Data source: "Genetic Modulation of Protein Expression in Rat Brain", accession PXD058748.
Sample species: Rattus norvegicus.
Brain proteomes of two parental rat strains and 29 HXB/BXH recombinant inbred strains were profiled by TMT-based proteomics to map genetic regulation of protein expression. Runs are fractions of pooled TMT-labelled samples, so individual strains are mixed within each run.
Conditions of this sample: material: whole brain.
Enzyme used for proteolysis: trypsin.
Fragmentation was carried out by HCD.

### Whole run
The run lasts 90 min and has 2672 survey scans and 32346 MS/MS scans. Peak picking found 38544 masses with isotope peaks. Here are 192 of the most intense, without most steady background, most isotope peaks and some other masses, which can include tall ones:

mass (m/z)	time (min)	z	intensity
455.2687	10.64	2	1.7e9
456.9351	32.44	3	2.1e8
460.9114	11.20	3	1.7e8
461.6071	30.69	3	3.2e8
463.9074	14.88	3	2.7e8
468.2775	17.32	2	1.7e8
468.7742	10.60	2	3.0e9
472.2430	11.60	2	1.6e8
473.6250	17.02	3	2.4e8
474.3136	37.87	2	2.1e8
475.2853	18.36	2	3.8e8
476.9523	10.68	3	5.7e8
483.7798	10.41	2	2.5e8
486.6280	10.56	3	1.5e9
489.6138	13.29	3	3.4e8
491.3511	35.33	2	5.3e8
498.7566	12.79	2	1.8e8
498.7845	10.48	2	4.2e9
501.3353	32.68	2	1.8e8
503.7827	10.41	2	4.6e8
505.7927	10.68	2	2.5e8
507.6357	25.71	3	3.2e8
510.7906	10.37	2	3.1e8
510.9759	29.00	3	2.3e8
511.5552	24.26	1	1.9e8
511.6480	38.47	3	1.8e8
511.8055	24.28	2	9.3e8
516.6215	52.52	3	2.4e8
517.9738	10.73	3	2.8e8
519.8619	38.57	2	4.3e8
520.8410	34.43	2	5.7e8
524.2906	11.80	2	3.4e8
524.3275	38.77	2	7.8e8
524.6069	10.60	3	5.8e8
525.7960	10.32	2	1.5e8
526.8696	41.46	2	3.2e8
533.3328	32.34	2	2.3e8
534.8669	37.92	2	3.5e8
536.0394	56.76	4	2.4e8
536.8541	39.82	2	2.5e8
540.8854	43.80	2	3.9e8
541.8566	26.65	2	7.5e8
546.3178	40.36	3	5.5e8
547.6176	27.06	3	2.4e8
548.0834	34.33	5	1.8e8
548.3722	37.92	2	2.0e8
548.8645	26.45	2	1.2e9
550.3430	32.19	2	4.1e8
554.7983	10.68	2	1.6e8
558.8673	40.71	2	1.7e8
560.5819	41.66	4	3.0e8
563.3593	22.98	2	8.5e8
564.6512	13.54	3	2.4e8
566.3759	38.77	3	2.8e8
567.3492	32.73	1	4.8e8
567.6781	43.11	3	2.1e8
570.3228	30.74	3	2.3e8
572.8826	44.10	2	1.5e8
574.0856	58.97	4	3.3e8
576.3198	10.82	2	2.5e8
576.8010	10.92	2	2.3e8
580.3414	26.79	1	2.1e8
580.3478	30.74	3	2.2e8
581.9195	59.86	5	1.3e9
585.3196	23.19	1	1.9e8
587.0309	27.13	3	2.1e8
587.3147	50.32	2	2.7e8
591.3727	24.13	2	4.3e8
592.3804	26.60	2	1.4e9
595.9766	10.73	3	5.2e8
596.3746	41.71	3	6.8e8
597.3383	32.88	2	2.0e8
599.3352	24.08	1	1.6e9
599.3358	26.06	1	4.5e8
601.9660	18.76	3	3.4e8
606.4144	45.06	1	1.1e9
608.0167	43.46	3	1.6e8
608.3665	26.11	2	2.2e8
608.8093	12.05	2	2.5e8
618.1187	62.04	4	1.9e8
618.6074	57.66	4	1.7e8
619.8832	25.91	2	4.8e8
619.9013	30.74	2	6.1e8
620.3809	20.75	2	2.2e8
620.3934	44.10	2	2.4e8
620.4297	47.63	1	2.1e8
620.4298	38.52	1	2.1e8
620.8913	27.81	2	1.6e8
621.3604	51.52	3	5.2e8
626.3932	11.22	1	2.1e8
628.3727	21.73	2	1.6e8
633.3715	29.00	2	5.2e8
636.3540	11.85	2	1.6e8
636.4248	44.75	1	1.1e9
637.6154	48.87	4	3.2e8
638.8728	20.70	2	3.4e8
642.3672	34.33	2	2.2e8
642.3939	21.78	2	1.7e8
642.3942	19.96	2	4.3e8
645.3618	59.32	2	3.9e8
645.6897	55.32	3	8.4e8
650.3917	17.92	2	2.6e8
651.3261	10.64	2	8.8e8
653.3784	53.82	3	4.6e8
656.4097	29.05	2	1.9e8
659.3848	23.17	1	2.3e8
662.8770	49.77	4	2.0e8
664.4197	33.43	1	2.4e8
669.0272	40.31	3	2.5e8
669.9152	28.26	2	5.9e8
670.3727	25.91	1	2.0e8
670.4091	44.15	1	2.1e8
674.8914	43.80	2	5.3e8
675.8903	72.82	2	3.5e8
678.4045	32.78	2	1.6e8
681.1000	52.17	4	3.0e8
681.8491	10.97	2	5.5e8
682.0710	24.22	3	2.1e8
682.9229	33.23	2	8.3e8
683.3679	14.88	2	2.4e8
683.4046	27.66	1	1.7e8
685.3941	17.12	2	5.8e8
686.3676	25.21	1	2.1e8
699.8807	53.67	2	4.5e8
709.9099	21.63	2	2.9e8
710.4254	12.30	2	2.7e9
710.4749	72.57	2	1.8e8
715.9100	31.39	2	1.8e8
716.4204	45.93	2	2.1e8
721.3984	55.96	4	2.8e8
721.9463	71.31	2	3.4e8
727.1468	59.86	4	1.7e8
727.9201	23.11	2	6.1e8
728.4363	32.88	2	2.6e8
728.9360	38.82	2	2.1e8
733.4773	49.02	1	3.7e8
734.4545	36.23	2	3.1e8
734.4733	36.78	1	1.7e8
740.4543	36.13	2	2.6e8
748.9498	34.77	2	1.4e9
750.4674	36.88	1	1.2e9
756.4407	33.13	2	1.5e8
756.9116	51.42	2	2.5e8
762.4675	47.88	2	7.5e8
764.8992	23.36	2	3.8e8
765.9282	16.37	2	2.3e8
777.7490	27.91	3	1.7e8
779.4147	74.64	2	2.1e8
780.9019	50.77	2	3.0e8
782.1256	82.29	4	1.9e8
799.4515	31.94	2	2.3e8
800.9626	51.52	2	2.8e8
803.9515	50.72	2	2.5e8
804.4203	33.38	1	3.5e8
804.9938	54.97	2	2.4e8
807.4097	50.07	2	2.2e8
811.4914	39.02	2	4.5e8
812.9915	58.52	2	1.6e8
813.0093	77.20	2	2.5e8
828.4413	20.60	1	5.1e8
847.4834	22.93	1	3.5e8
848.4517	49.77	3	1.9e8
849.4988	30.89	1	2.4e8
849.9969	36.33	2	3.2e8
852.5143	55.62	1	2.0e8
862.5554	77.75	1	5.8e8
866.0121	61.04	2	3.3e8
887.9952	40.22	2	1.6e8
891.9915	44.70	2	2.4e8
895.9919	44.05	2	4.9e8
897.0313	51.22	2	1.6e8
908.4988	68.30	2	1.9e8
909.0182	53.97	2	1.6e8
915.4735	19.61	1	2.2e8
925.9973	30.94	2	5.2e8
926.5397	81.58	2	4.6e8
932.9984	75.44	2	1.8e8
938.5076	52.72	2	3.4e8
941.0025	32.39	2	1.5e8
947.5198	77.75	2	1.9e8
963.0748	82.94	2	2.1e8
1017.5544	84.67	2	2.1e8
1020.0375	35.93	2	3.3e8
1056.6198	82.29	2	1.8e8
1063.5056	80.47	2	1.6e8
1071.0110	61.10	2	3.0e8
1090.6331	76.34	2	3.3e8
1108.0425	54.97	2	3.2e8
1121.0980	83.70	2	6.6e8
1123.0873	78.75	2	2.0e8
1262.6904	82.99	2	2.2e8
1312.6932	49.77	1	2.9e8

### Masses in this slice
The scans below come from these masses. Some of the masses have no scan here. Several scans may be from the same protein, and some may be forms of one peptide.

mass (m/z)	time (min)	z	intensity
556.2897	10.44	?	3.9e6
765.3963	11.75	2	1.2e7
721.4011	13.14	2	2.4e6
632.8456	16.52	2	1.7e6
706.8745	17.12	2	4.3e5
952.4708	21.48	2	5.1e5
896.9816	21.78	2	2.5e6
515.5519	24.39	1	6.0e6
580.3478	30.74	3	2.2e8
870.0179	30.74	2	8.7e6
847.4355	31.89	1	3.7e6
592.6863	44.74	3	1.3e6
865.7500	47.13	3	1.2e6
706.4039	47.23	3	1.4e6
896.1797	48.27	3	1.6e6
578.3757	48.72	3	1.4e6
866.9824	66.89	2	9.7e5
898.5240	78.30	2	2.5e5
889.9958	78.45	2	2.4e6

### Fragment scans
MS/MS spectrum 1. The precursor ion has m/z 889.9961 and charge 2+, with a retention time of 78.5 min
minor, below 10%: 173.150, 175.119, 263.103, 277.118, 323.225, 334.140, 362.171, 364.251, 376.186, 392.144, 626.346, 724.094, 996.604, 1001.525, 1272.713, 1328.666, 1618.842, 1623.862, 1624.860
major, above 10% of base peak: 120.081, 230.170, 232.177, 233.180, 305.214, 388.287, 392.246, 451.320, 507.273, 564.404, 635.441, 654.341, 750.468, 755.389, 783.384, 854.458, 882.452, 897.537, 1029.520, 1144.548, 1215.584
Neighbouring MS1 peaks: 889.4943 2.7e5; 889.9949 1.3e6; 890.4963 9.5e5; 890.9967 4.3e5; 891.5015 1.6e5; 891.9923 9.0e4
Assigned peaks: 451.320 -> y1, 564.404 -> y2, 635.441 -> y3, 750.468 -> y4, 897.537 -> y5, 996.604 -> y6, 1272.713 -> y8, 392.246 -> b1, 507.273 -> b2, 654.341 -> b3, 783.384 -> b4, 882.452 -> b5, 1029.520 -> b6, 1144.548 -> b7, 1215.584 -> b8, 1328.666 -> b9, 364.251 -> a1, 626.346 -> a3, 755.389 -> a4, 854.458 -> a5, 1001.525 -> a6, 263.103 -> internal DF, 277.118 -> internal FE, 334.140 -> internal FDA, 362.171 -> internal VFD, 376.186 -> internal FEV, 392.144 -> internal DFE, 120.081 -> imm(F), 305.214 -> intact tag
First choice: [TMTpro]-SDFEVFDALK[TMTpro]
Estimated confidence: confident, 99%
Alternatives: none in contention

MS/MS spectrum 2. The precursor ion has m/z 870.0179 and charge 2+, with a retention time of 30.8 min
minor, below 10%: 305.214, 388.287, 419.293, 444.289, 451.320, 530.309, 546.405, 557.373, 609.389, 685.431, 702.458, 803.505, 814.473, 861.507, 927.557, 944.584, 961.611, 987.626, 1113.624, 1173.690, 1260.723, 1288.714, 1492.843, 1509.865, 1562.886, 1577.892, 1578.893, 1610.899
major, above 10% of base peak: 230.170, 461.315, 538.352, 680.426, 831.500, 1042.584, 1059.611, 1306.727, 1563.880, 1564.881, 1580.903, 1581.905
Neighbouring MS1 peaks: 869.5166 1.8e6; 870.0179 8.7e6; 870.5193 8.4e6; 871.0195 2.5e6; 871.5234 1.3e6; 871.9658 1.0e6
Assigned peaks: 451.320 -> y1, 538.352 -> y2, 609.389 -> y3, 680.426 -> y4, 461.315 -> b1, 702.458 -> b3, 831.500 -> b4, 944.584 -> b5, 1059.611 -> b6, 530.309 -> b6^2, 1288.714 -> b9, 557.373 -> b2-NH3, 685.431 -> b3-NH3, 814.473 -> b4-NH3, 927.557 -> b5-NH3, 1042.584 -> b6-NH3, 1113.624 -> b7-NH3, 546.405 -> a2, 803.505 -> a4, 1260.723 -> a9, 861.507 -> precursor-NH3^2, 305.214 -> intact tag
First choice: [TMTpro]-RLQELDAASK[TMTpro]
Estimated confidence: confident, 99%
Alternatives: none in contention

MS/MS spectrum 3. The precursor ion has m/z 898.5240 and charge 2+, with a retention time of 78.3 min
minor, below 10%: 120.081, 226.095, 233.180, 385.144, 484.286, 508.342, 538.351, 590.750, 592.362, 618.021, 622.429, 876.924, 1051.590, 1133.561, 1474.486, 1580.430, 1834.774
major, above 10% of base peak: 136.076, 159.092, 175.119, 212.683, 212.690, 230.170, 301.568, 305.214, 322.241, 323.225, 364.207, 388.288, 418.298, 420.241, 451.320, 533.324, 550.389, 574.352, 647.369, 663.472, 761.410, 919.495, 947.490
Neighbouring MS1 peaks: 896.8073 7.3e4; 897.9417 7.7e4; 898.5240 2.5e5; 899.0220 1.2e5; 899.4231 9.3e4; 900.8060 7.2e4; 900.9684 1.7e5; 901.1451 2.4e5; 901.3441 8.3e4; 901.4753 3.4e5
Assigned peaks: 451.320 -> y1, 550.389 -> y2, 663.472 -> y3, 420.241 -> b1, 533.324 -> b2, 647.369 -> b3, 761.410 -> b4, 947.490 -> b5, 1133.561 -> b6, 919.495 -> a5, 159.092 -> imm(W), 305.214 -> intact tag
First choice: [TMTpro]-DINNWWIVK[TMTpro]
Estimated confidence: confident, 98%
Alternatives: none in contention

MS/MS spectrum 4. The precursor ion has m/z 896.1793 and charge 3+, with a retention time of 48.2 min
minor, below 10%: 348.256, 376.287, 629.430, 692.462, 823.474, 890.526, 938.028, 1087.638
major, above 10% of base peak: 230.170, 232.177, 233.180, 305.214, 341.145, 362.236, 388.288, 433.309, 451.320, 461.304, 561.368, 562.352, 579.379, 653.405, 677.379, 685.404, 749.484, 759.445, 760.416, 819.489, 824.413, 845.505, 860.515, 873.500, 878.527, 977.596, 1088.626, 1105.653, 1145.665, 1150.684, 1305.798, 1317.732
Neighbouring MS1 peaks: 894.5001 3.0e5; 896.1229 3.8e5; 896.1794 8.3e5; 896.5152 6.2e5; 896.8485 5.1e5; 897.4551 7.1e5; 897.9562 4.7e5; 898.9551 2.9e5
Assigned peaks: 451.320 -> y1, 579.379 -> y2, 692.462 -> y3, 749.484 -> y4, 878.527 -> y5, 977.596 -> y6, 1105.653 -> y7, 1317.732 -> y9, 362.236 -> b1, 461.304 -> b2, 562.352 -> b3, 677.379 -> b4, 824.413 -> b5, 685.404 -> b7^2, 561.368 -> y2-H2O, 860.515 -> y5-H2O, 1087.638 -> y7-H2O, 1088.626 -> y7-NH3, 760.416 -> b5-CH4SO, 873.500 -> b6-CH4SO, 1305.798 -> b7-CH4SO, 433.309 -> a2, 341.145 -> internal PDQ, 305.214 -> intact tag
First choice: [TMTpro]-GVTDM[Oxidation]IK[TMTpro]PDQVEGIQK[TMTpro]
Estimated confidence: confident, 99%
Alternatives: none in contention

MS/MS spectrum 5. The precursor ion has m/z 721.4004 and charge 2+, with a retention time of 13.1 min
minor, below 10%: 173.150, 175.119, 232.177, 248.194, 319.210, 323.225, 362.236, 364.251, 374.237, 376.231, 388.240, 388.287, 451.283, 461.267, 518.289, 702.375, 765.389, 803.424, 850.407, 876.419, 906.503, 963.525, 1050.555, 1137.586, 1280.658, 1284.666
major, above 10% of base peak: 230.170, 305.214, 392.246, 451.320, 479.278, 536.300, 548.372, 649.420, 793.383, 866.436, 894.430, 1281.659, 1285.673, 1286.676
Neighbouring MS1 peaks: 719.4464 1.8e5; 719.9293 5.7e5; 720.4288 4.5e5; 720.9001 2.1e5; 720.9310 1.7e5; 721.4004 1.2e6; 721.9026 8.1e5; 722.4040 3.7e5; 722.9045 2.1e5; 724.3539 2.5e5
Assigned peaks: 451.320 -> y1, 548.372 -> y2, 649.420 -> y3, 906.503 -> y5, 963.525 -> y6, 1050.555 -> y7, 392.246 -> b1, 479.278 -> b2, 536.300 -> b3, 793.383 -> b5, 894.430 -> b6, 461.267 -> b2-H2O, 518.289 -> b3-H2O, 876.419 -> b6-H2O, 364.251 -> a1, 451.283 -> a2, 765.389 -> a5, 866.436 -> a6, 305.214 -> intact tag
First choice: [TMTpro]-SSGPC[Carbamidomethyl]TPK[TMTpro]
Estimated confidence: confident, 99%
Alternatives: none in contention

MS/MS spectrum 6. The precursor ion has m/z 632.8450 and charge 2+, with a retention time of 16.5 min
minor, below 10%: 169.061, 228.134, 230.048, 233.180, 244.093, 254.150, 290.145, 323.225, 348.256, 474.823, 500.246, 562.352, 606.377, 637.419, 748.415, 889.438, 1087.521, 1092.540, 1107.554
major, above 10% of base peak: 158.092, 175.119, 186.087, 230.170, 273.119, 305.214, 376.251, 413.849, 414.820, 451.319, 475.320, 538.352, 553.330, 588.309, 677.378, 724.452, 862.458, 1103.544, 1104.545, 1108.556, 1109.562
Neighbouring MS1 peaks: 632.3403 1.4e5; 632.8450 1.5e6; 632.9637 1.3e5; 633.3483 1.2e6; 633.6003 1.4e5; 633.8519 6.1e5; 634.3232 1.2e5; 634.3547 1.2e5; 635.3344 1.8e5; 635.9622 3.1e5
Assigned peaks: 175.119 -> y1, 290.145 -> y2, 588.309 -> y5, 889.438 -> y8, 376.251 -> b1, 475.320 -> b2, 562.352 -> b3, 677.378 -> b4, 748.415 -> b5, 862.458 -> b6, 158.092 -> y1-NH3, 273.119 -> y2-NH3, 500.246 -> y4-NH3, 348.256 -> a1, 186.087 -> internal AN, 228.134 -> internal NL, 305.214 -> intact tag
First choice: [TMTpro]-AVSDANLDR
Estimated confidence: confident, 99%
Alternatives: none in contention

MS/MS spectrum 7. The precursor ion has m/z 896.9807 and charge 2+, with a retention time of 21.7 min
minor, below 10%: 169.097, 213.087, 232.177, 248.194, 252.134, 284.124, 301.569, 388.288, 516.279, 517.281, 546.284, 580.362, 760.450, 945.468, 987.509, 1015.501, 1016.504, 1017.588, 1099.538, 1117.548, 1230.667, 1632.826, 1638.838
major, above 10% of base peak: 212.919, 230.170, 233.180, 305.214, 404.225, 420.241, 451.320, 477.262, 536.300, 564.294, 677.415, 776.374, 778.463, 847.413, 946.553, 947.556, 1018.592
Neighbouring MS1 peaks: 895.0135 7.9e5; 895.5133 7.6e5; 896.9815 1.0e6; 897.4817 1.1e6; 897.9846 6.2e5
Assigned peaks: 451.320 -> y1, 580.362 -> y2, 677.415 -> y3, 778.463 -> y4, 946.553 -> y6, 1017.588 -> y7, 420.241 -> b1, 477.262 -> b2, 564.294 -> b3, 776.374 -> b5, 847.413 -> b6, 1015.501 -> b8, 760.450 -> y4-H2O, 546.284 -> b3-H2O, 536.300 -> a3, 987.509 -> a8, 169.097 -> internal AP, 213.087 -> internal PD, 284.124 -> internal PDA, 305.214 -> intact tag, 947.556 -> y6 M+1
First choice: [TMTpro]-DGSPDAPATPEK[TMTpro]
Estimated confidence: confident, 99%
Alternatives: none in contention

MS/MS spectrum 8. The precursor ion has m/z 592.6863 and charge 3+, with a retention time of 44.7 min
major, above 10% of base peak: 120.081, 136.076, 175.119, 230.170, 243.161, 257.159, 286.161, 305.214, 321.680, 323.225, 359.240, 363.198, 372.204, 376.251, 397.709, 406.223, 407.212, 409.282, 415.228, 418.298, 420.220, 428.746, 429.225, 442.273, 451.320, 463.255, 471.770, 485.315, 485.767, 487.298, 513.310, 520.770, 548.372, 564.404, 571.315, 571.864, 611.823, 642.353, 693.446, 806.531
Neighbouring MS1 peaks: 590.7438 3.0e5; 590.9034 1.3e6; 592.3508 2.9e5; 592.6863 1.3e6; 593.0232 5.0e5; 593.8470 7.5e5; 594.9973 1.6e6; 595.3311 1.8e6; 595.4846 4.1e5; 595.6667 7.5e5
Assigned peaks: 451.320 -> y1, 564.404 -> y2, 693.446 -> y3, 806.531 -> y4, 376.251 -> b1, 513.310 -> b2, 257.159 -> b2^2, 642.353 -> b3, 321.680 -> b3^2, 372.204 -> b4^2, 429.225 -> b5^2, 485.767 -> b6^2, 363.198 -> b4-H2O^2, 420.220 -> b5-H2O^2, 485.315 -> a2, 305.214 -> intact tag
First choice: [TMTpro]-AHETNILEIK[TMTpro]
Estimated confidence: confident, 99%
Alternatives: none in contention

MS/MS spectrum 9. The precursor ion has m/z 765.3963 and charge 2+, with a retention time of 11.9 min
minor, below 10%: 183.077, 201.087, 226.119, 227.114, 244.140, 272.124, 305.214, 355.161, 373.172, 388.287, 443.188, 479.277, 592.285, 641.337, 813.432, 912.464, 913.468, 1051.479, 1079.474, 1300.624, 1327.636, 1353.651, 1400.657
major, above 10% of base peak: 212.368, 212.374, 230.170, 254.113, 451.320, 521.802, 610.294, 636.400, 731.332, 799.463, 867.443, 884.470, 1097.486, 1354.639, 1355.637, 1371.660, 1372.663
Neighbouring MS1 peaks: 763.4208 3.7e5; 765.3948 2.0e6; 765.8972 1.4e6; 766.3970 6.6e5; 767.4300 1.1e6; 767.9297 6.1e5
Assigned peaks: 451.320 -> y1, 636.400 -> y3, 799.463 -> y4, 521.802 -> y6^2, 201.087 -> b2, 272.124 -> b3, 373.172 -> b4, 731.332 -> b7, 1079.474 -> b10, 183.077 -> b2-H2O, 254.113 -> b3-H2O, 355.161 -> b4-H2O, 1051.479 -> a10, 305.214 -> intact tag
First choice: [Acetyl]-ASATDSRYGQK[TMTpro]
Estimated confidence: confident, 99%
Alternatives: none in contention

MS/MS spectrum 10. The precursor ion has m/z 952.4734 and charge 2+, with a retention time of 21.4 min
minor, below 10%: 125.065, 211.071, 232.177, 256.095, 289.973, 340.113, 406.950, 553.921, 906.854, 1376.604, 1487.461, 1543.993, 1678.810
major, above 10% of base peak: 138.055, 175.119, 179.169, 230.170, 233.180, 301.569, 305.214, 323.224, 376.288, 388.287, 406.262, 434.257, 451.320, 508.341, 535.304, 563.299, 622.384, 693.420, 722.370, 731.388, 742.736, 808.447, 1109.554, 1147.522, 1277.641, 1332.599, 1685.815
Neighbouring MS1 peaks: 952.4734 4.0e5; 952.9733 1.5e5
Assigned peaks: 451.320 -> y1, 508.341 -> y2, 622.384 -> y3, 693.420 -> y4, 808.447 -> y5, 434.257 -> b1, 563.299 -> b2, 731.388 -> b4, 1109.554 -> y8-CH4SO, 1277.641 -> y10-CH4SO, 1147.522 -> b8-CH4SO, 1332.599 -> b10-CH4SO, 406.262 -> a1, 535.304 -> a2, 305.214 -> intact tag
First choice: [TMTpro]-EEPAM[Oxidation]SMDANGK[TMTpro]
Estimated confidence: likely, 65%
Alternatives: [TMTpro]-EEPAMSM[Oxidation]DANGK[TMTpro] - unlikely, 30%

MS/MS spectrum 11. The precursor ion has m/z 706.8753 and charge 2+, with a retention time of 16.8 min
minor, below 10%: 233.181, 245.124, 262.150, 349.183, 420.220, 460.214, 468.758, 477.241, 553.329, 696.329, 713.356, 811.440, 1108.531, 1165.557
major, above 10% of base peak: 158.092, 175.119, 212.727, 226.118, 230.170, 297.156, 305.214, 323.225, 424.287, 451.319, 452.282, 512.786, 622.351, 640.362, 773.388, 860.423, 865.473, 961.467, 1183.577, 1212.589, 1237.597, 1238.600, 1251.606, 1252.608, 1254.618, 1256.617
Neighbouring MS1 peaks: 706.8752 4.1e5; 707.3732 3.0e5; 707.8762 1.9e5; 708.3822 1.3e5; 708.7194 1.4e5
Assigned peaks: 175.119 -> y1, 262.150 -> y2, 349.183 -> y3, 420.220 -> y4, 477.241 -> y5, 773.388 -> y8, 860.423 -> y9, 961.467 -> y10, 452.282 -> b1, 553.329 -> b2, 640.362 -> b3, 865.473 -> b5, 158.092 -> y1-NH3, 245.124 -> y2-NH3, 460.214 -> y5-NH3, 622.351 -> b3-H2O, 424.287 -> a1, 297.156 -> internal PQA, 305.214 -> intact tag
First choice: [TMTpro]-FTSPQAGASSR
Estimated confidence: confident, 99%
Alternatives: none in contention

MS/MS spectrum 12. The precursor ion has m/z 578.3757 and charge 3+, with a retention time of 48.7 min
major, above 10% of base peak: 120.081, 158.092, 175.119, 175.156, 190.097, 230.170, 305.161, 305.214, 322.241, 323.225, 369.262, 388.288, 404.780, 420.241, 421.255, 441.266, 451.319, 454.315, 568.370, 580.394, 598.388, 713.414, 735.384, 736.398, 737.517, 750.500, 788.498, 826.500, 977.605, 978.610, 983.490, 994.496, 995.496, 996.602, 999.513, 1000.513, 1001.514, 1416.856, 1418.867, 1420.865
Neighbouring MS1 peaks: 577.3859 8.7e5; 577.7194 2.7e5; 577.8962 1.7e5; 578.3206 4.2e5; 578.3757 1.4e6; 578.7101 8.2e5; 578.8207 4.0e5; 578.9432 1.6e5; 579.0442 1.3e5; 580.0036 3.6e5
Assigned peaks: 451.319 -> y1, 598.388 -> y2, 713.414 -> y3, 826.500 -> y4, 996.602 -> y6, 737.517 -> b1, 369.262 -> b1^2, 404.780 -> b2^2, 454.315 -> b3^2, 568.370 -> b5^2, 120.081 -> imm(F), 305.214 -> intact tag
First choice: [TMTpro]-K[TMTpro]AVIDFK[TMTpro]
Estimated confidence: confident, 99%
Alternatives: none in contention

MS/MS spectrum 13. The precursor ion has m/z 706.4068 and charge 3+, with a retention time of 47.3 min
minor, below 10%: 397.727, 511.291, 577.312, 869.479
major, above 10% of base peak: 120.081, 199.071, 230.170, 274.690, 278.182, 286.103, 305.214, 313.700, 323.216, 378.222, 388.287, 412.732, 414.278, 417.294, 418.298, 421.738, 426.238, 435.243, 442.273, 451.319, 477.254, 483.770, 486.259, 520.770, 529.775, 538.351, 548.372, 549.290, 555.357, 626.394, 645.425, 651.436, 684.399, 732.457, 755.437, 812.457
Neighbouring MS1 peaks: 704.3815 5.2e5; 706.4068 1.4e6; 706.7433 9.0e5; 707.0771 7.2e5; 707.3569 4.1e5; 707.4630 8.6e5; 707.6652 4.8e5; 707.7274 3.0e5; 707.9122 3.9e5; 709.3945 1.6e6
Assigned peaks: 451.319 -> y1, 548.372 -> y2, 274.690 -> y2^2, 645.425 -> y3, 323.216 -> y3^2, 732.457 -> y4, 442.273 -> b1, 555.357 -> b2, 278.182 -> b2^2, 626.394 -> b3, 313.700 -> b3^2, 755.437 -> b4, 378.222 -> b4^2, 421.738 -> b5^2, 486.259 -> b6^2, 529.775 -> b7^2, 412.732 -> b5-H2O^2, 477.254 -> b6-H2O^2, 520.770 -> b7-H2O^2, 577.312 -> b8-H2O^2, 414.278 -> a1, 305.214 -> intact tag
First choice: [TMTpro]-HLAESESLLTSPPK[TMTpro]
Estimated confidence: confident, 99%
Alternatives: none in contention

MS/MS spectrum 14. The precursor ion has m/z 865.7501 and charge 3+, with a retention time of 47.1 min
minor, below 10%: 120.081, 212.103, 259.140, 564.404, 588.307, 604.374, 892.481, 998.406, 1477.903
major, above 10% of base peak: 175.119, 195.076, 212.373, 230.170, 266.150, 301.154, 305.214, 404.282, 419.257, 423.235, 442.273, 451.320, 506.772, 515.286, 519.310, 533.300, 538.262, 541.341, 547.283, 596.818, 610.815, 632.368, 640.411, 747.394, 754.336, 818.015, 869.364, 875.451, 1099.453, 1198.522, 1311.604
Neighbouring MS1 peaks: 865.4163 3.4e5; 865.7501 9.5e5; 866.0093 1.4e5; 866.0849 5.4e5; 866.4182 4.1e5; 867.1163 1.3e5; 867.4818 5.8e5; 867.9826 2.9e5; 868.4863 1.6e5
Assigned peaks: 175.119 -> y1, 423.235 -> y3, 538.262 -> y4, 754.336 -> y6, 869.364 -> y7, 998.406 -> y8, 1099.453 -> y9, 1198.522 -> y10, 1311.604 -> y11, 419.257 -> b1, 533.300 -> b2, 632.368 -> b3, 747.394 -> b4, 875.451 -> b5, 259.140 -> y2-NH3, 515.286 -> b2-H2O, 604.374 -> a3, 120.081 -> imm(F), 305.214 -> intact tag
First choice: [TMTpro]-NNVDQM[Oxidation]VYIVTEDTDDFTR
Estimated confidence: probable, 90%
Alternatives: none in contention

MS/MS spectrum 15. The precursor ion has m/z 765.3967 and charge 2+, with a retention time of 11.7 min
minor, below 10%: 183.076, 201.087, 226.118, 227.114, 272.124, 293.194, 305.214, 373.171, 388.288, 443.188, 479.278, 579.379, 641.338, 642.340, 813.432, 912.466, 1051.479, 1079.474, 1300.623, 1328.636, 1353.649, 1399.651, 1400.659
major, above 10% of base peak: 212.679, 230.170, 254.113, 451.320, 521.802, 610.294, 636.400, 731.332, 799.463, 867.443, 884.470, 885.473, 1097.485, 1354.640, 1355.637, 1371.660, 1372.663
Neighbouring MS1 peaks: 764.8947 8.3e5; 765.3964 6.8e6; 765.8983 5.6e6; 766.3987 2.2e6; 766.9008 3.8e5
Same precursor as scan 9 and at about the same time. The peaks in common include that scan's b3, b4, b7, b10, y1, y3, y4 and y6^2.
Assigned peaks: 451.320 -> y1, 579.379 -> y2, 636.400 -> y3, 799.463 -> y4, 521.802 -> y6^2, 201.087 -> b2, 272.124 -> b3, 373.171 -> b4, 731.332 -> b7, 1079.474 -> b10, 183.076 -> b2-H2O, 254.113 -> b3-H2O, 1051.479 -> a10, 305.214 -> intact tag
First choice: [Acetyl]-ASATDSRYGQK[TMTpro]
Estimated confidence: confident, 99%
Alternatives: none in contention

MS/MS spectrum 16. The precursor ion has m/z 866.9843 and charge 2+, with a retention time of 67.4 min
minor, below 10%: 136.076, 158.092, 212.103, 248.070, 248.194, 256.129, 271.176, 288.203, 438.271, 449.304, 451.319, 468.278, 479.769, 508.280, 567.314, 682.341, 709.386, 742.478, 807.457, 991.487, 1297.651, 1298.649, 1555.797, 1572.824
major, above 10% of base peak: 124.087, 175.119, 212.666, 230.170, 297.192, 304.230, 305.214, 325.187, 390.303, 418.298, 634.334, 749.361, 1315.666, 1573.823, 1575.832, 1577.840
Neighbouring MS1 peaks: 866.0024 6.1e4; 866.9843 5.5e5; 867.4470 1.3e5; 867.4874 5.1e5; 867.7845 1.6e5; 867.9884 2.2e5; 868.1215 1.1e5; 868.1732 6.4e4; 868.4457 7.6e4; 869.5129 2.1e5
Assigned peaks: 175.119 -> y1, 288.203 -> y2, 634.334 -> y5, 749.361 -> y6, 991.487 -> y8, 1315.666 -> y12, 418.298 -> b1, 742.478 -> b5, 158.092 -> y1-NH3, 271.176 -> y2-NH3, 1297.651 -> y12-H2O, 1298.649 -> y12-NH3, 390.303 -> a1, 212.103 -> internal PGG, 248.070 -> internal SC[Carbamidomethyl], 325.187 -> internal PGGI, 438.271 -> internal PGGII, 567.314 -> internal PGGIIE, 305.214 -> intact tag
First choice: [TMTpro]-IPGGIIEDSC[Carbamidomethyl]VLR
Estimated confidence: confident, 99%
Alternatives: none in contention

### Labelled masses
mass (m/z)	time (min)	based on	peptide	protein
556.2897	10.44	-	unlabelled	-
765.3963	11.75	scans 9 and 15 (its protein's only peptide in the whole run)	[Acetyl]-ASATDSRYGQK[TMTpro]	Rab3a (rests on one peptide)
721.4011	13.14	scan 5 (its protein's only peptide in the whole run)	[TMTpro]-SSGPC[Carbamidomethyl]TPK[TMTpro]	Nyap2 (rests on one peptide)
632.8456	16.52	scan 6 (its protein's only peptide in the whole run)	[TMTpro]-AVSDANLDR	Ccdc28a (rests on one peptide)
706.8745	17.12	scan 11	[TMTpro]-FTSPQAGASSR	Cttnbp2
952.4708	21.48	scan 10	[TMTpro]-EEPAM[Oxidation]SMDANGK[TMTpro] (site uncertain)	Copb2
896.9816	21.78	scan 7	[TMTpro]-DGSPDAPATPEK[TMTpro]	Map2
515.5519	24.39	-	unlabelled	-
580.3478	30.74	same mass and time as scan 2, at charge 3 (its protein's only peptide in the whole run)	[TMTpro]-RLQELDAASK[TMTpro]	Cltb (rests on one peptide)
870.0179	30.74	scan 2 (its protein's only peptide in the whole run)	[TMTpro]-RLQELDAASK[TMTpro]	Cltb (rests on one peptide)
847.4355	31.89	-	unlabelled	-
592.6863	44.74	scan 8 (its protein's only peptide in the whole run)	[TMTpro]-AHETNILEIK[TMTpro]	Trappc11 (rests on one peptide)
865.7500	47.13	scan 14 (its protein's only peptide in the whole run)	[TMTpro]-NNVDQM[Oxidation]VYIVTEDTDDFTR	Plscr4 (rests on one peptide)
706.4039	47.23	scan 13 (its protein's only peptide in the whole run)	[TMTpro]-HLAESESLLTSPPK[TMTpro]	Trip12 (rests on one peptide)
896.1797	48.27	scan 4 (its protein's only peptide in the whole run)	[TMTpro]-GVTDM[Oxidation]IK[TMTpro]PDQVEGIQK[TMTpro]	Ktn1 (rests on one peptide)
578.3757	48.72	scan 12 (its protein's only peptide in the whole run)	[TMTpro]-K[TMTpro]AVIDFK[TMTpro]	Ogt (rests on one peptide)
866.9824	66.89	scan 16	[TMTpro]-IPGGIIEDSC[Carbamidomethyl]VLR	Cct3
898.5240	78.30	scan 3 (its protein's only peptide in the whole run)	[TMTpro]-DINNWWIVK[TMTpro]	Pomt1 (rests on one peptide)
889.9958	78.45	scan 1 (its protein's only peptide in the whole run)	[TMTpro]-SDFEVFDALK[TMTpro]	Prkab2 (rests on one peptide)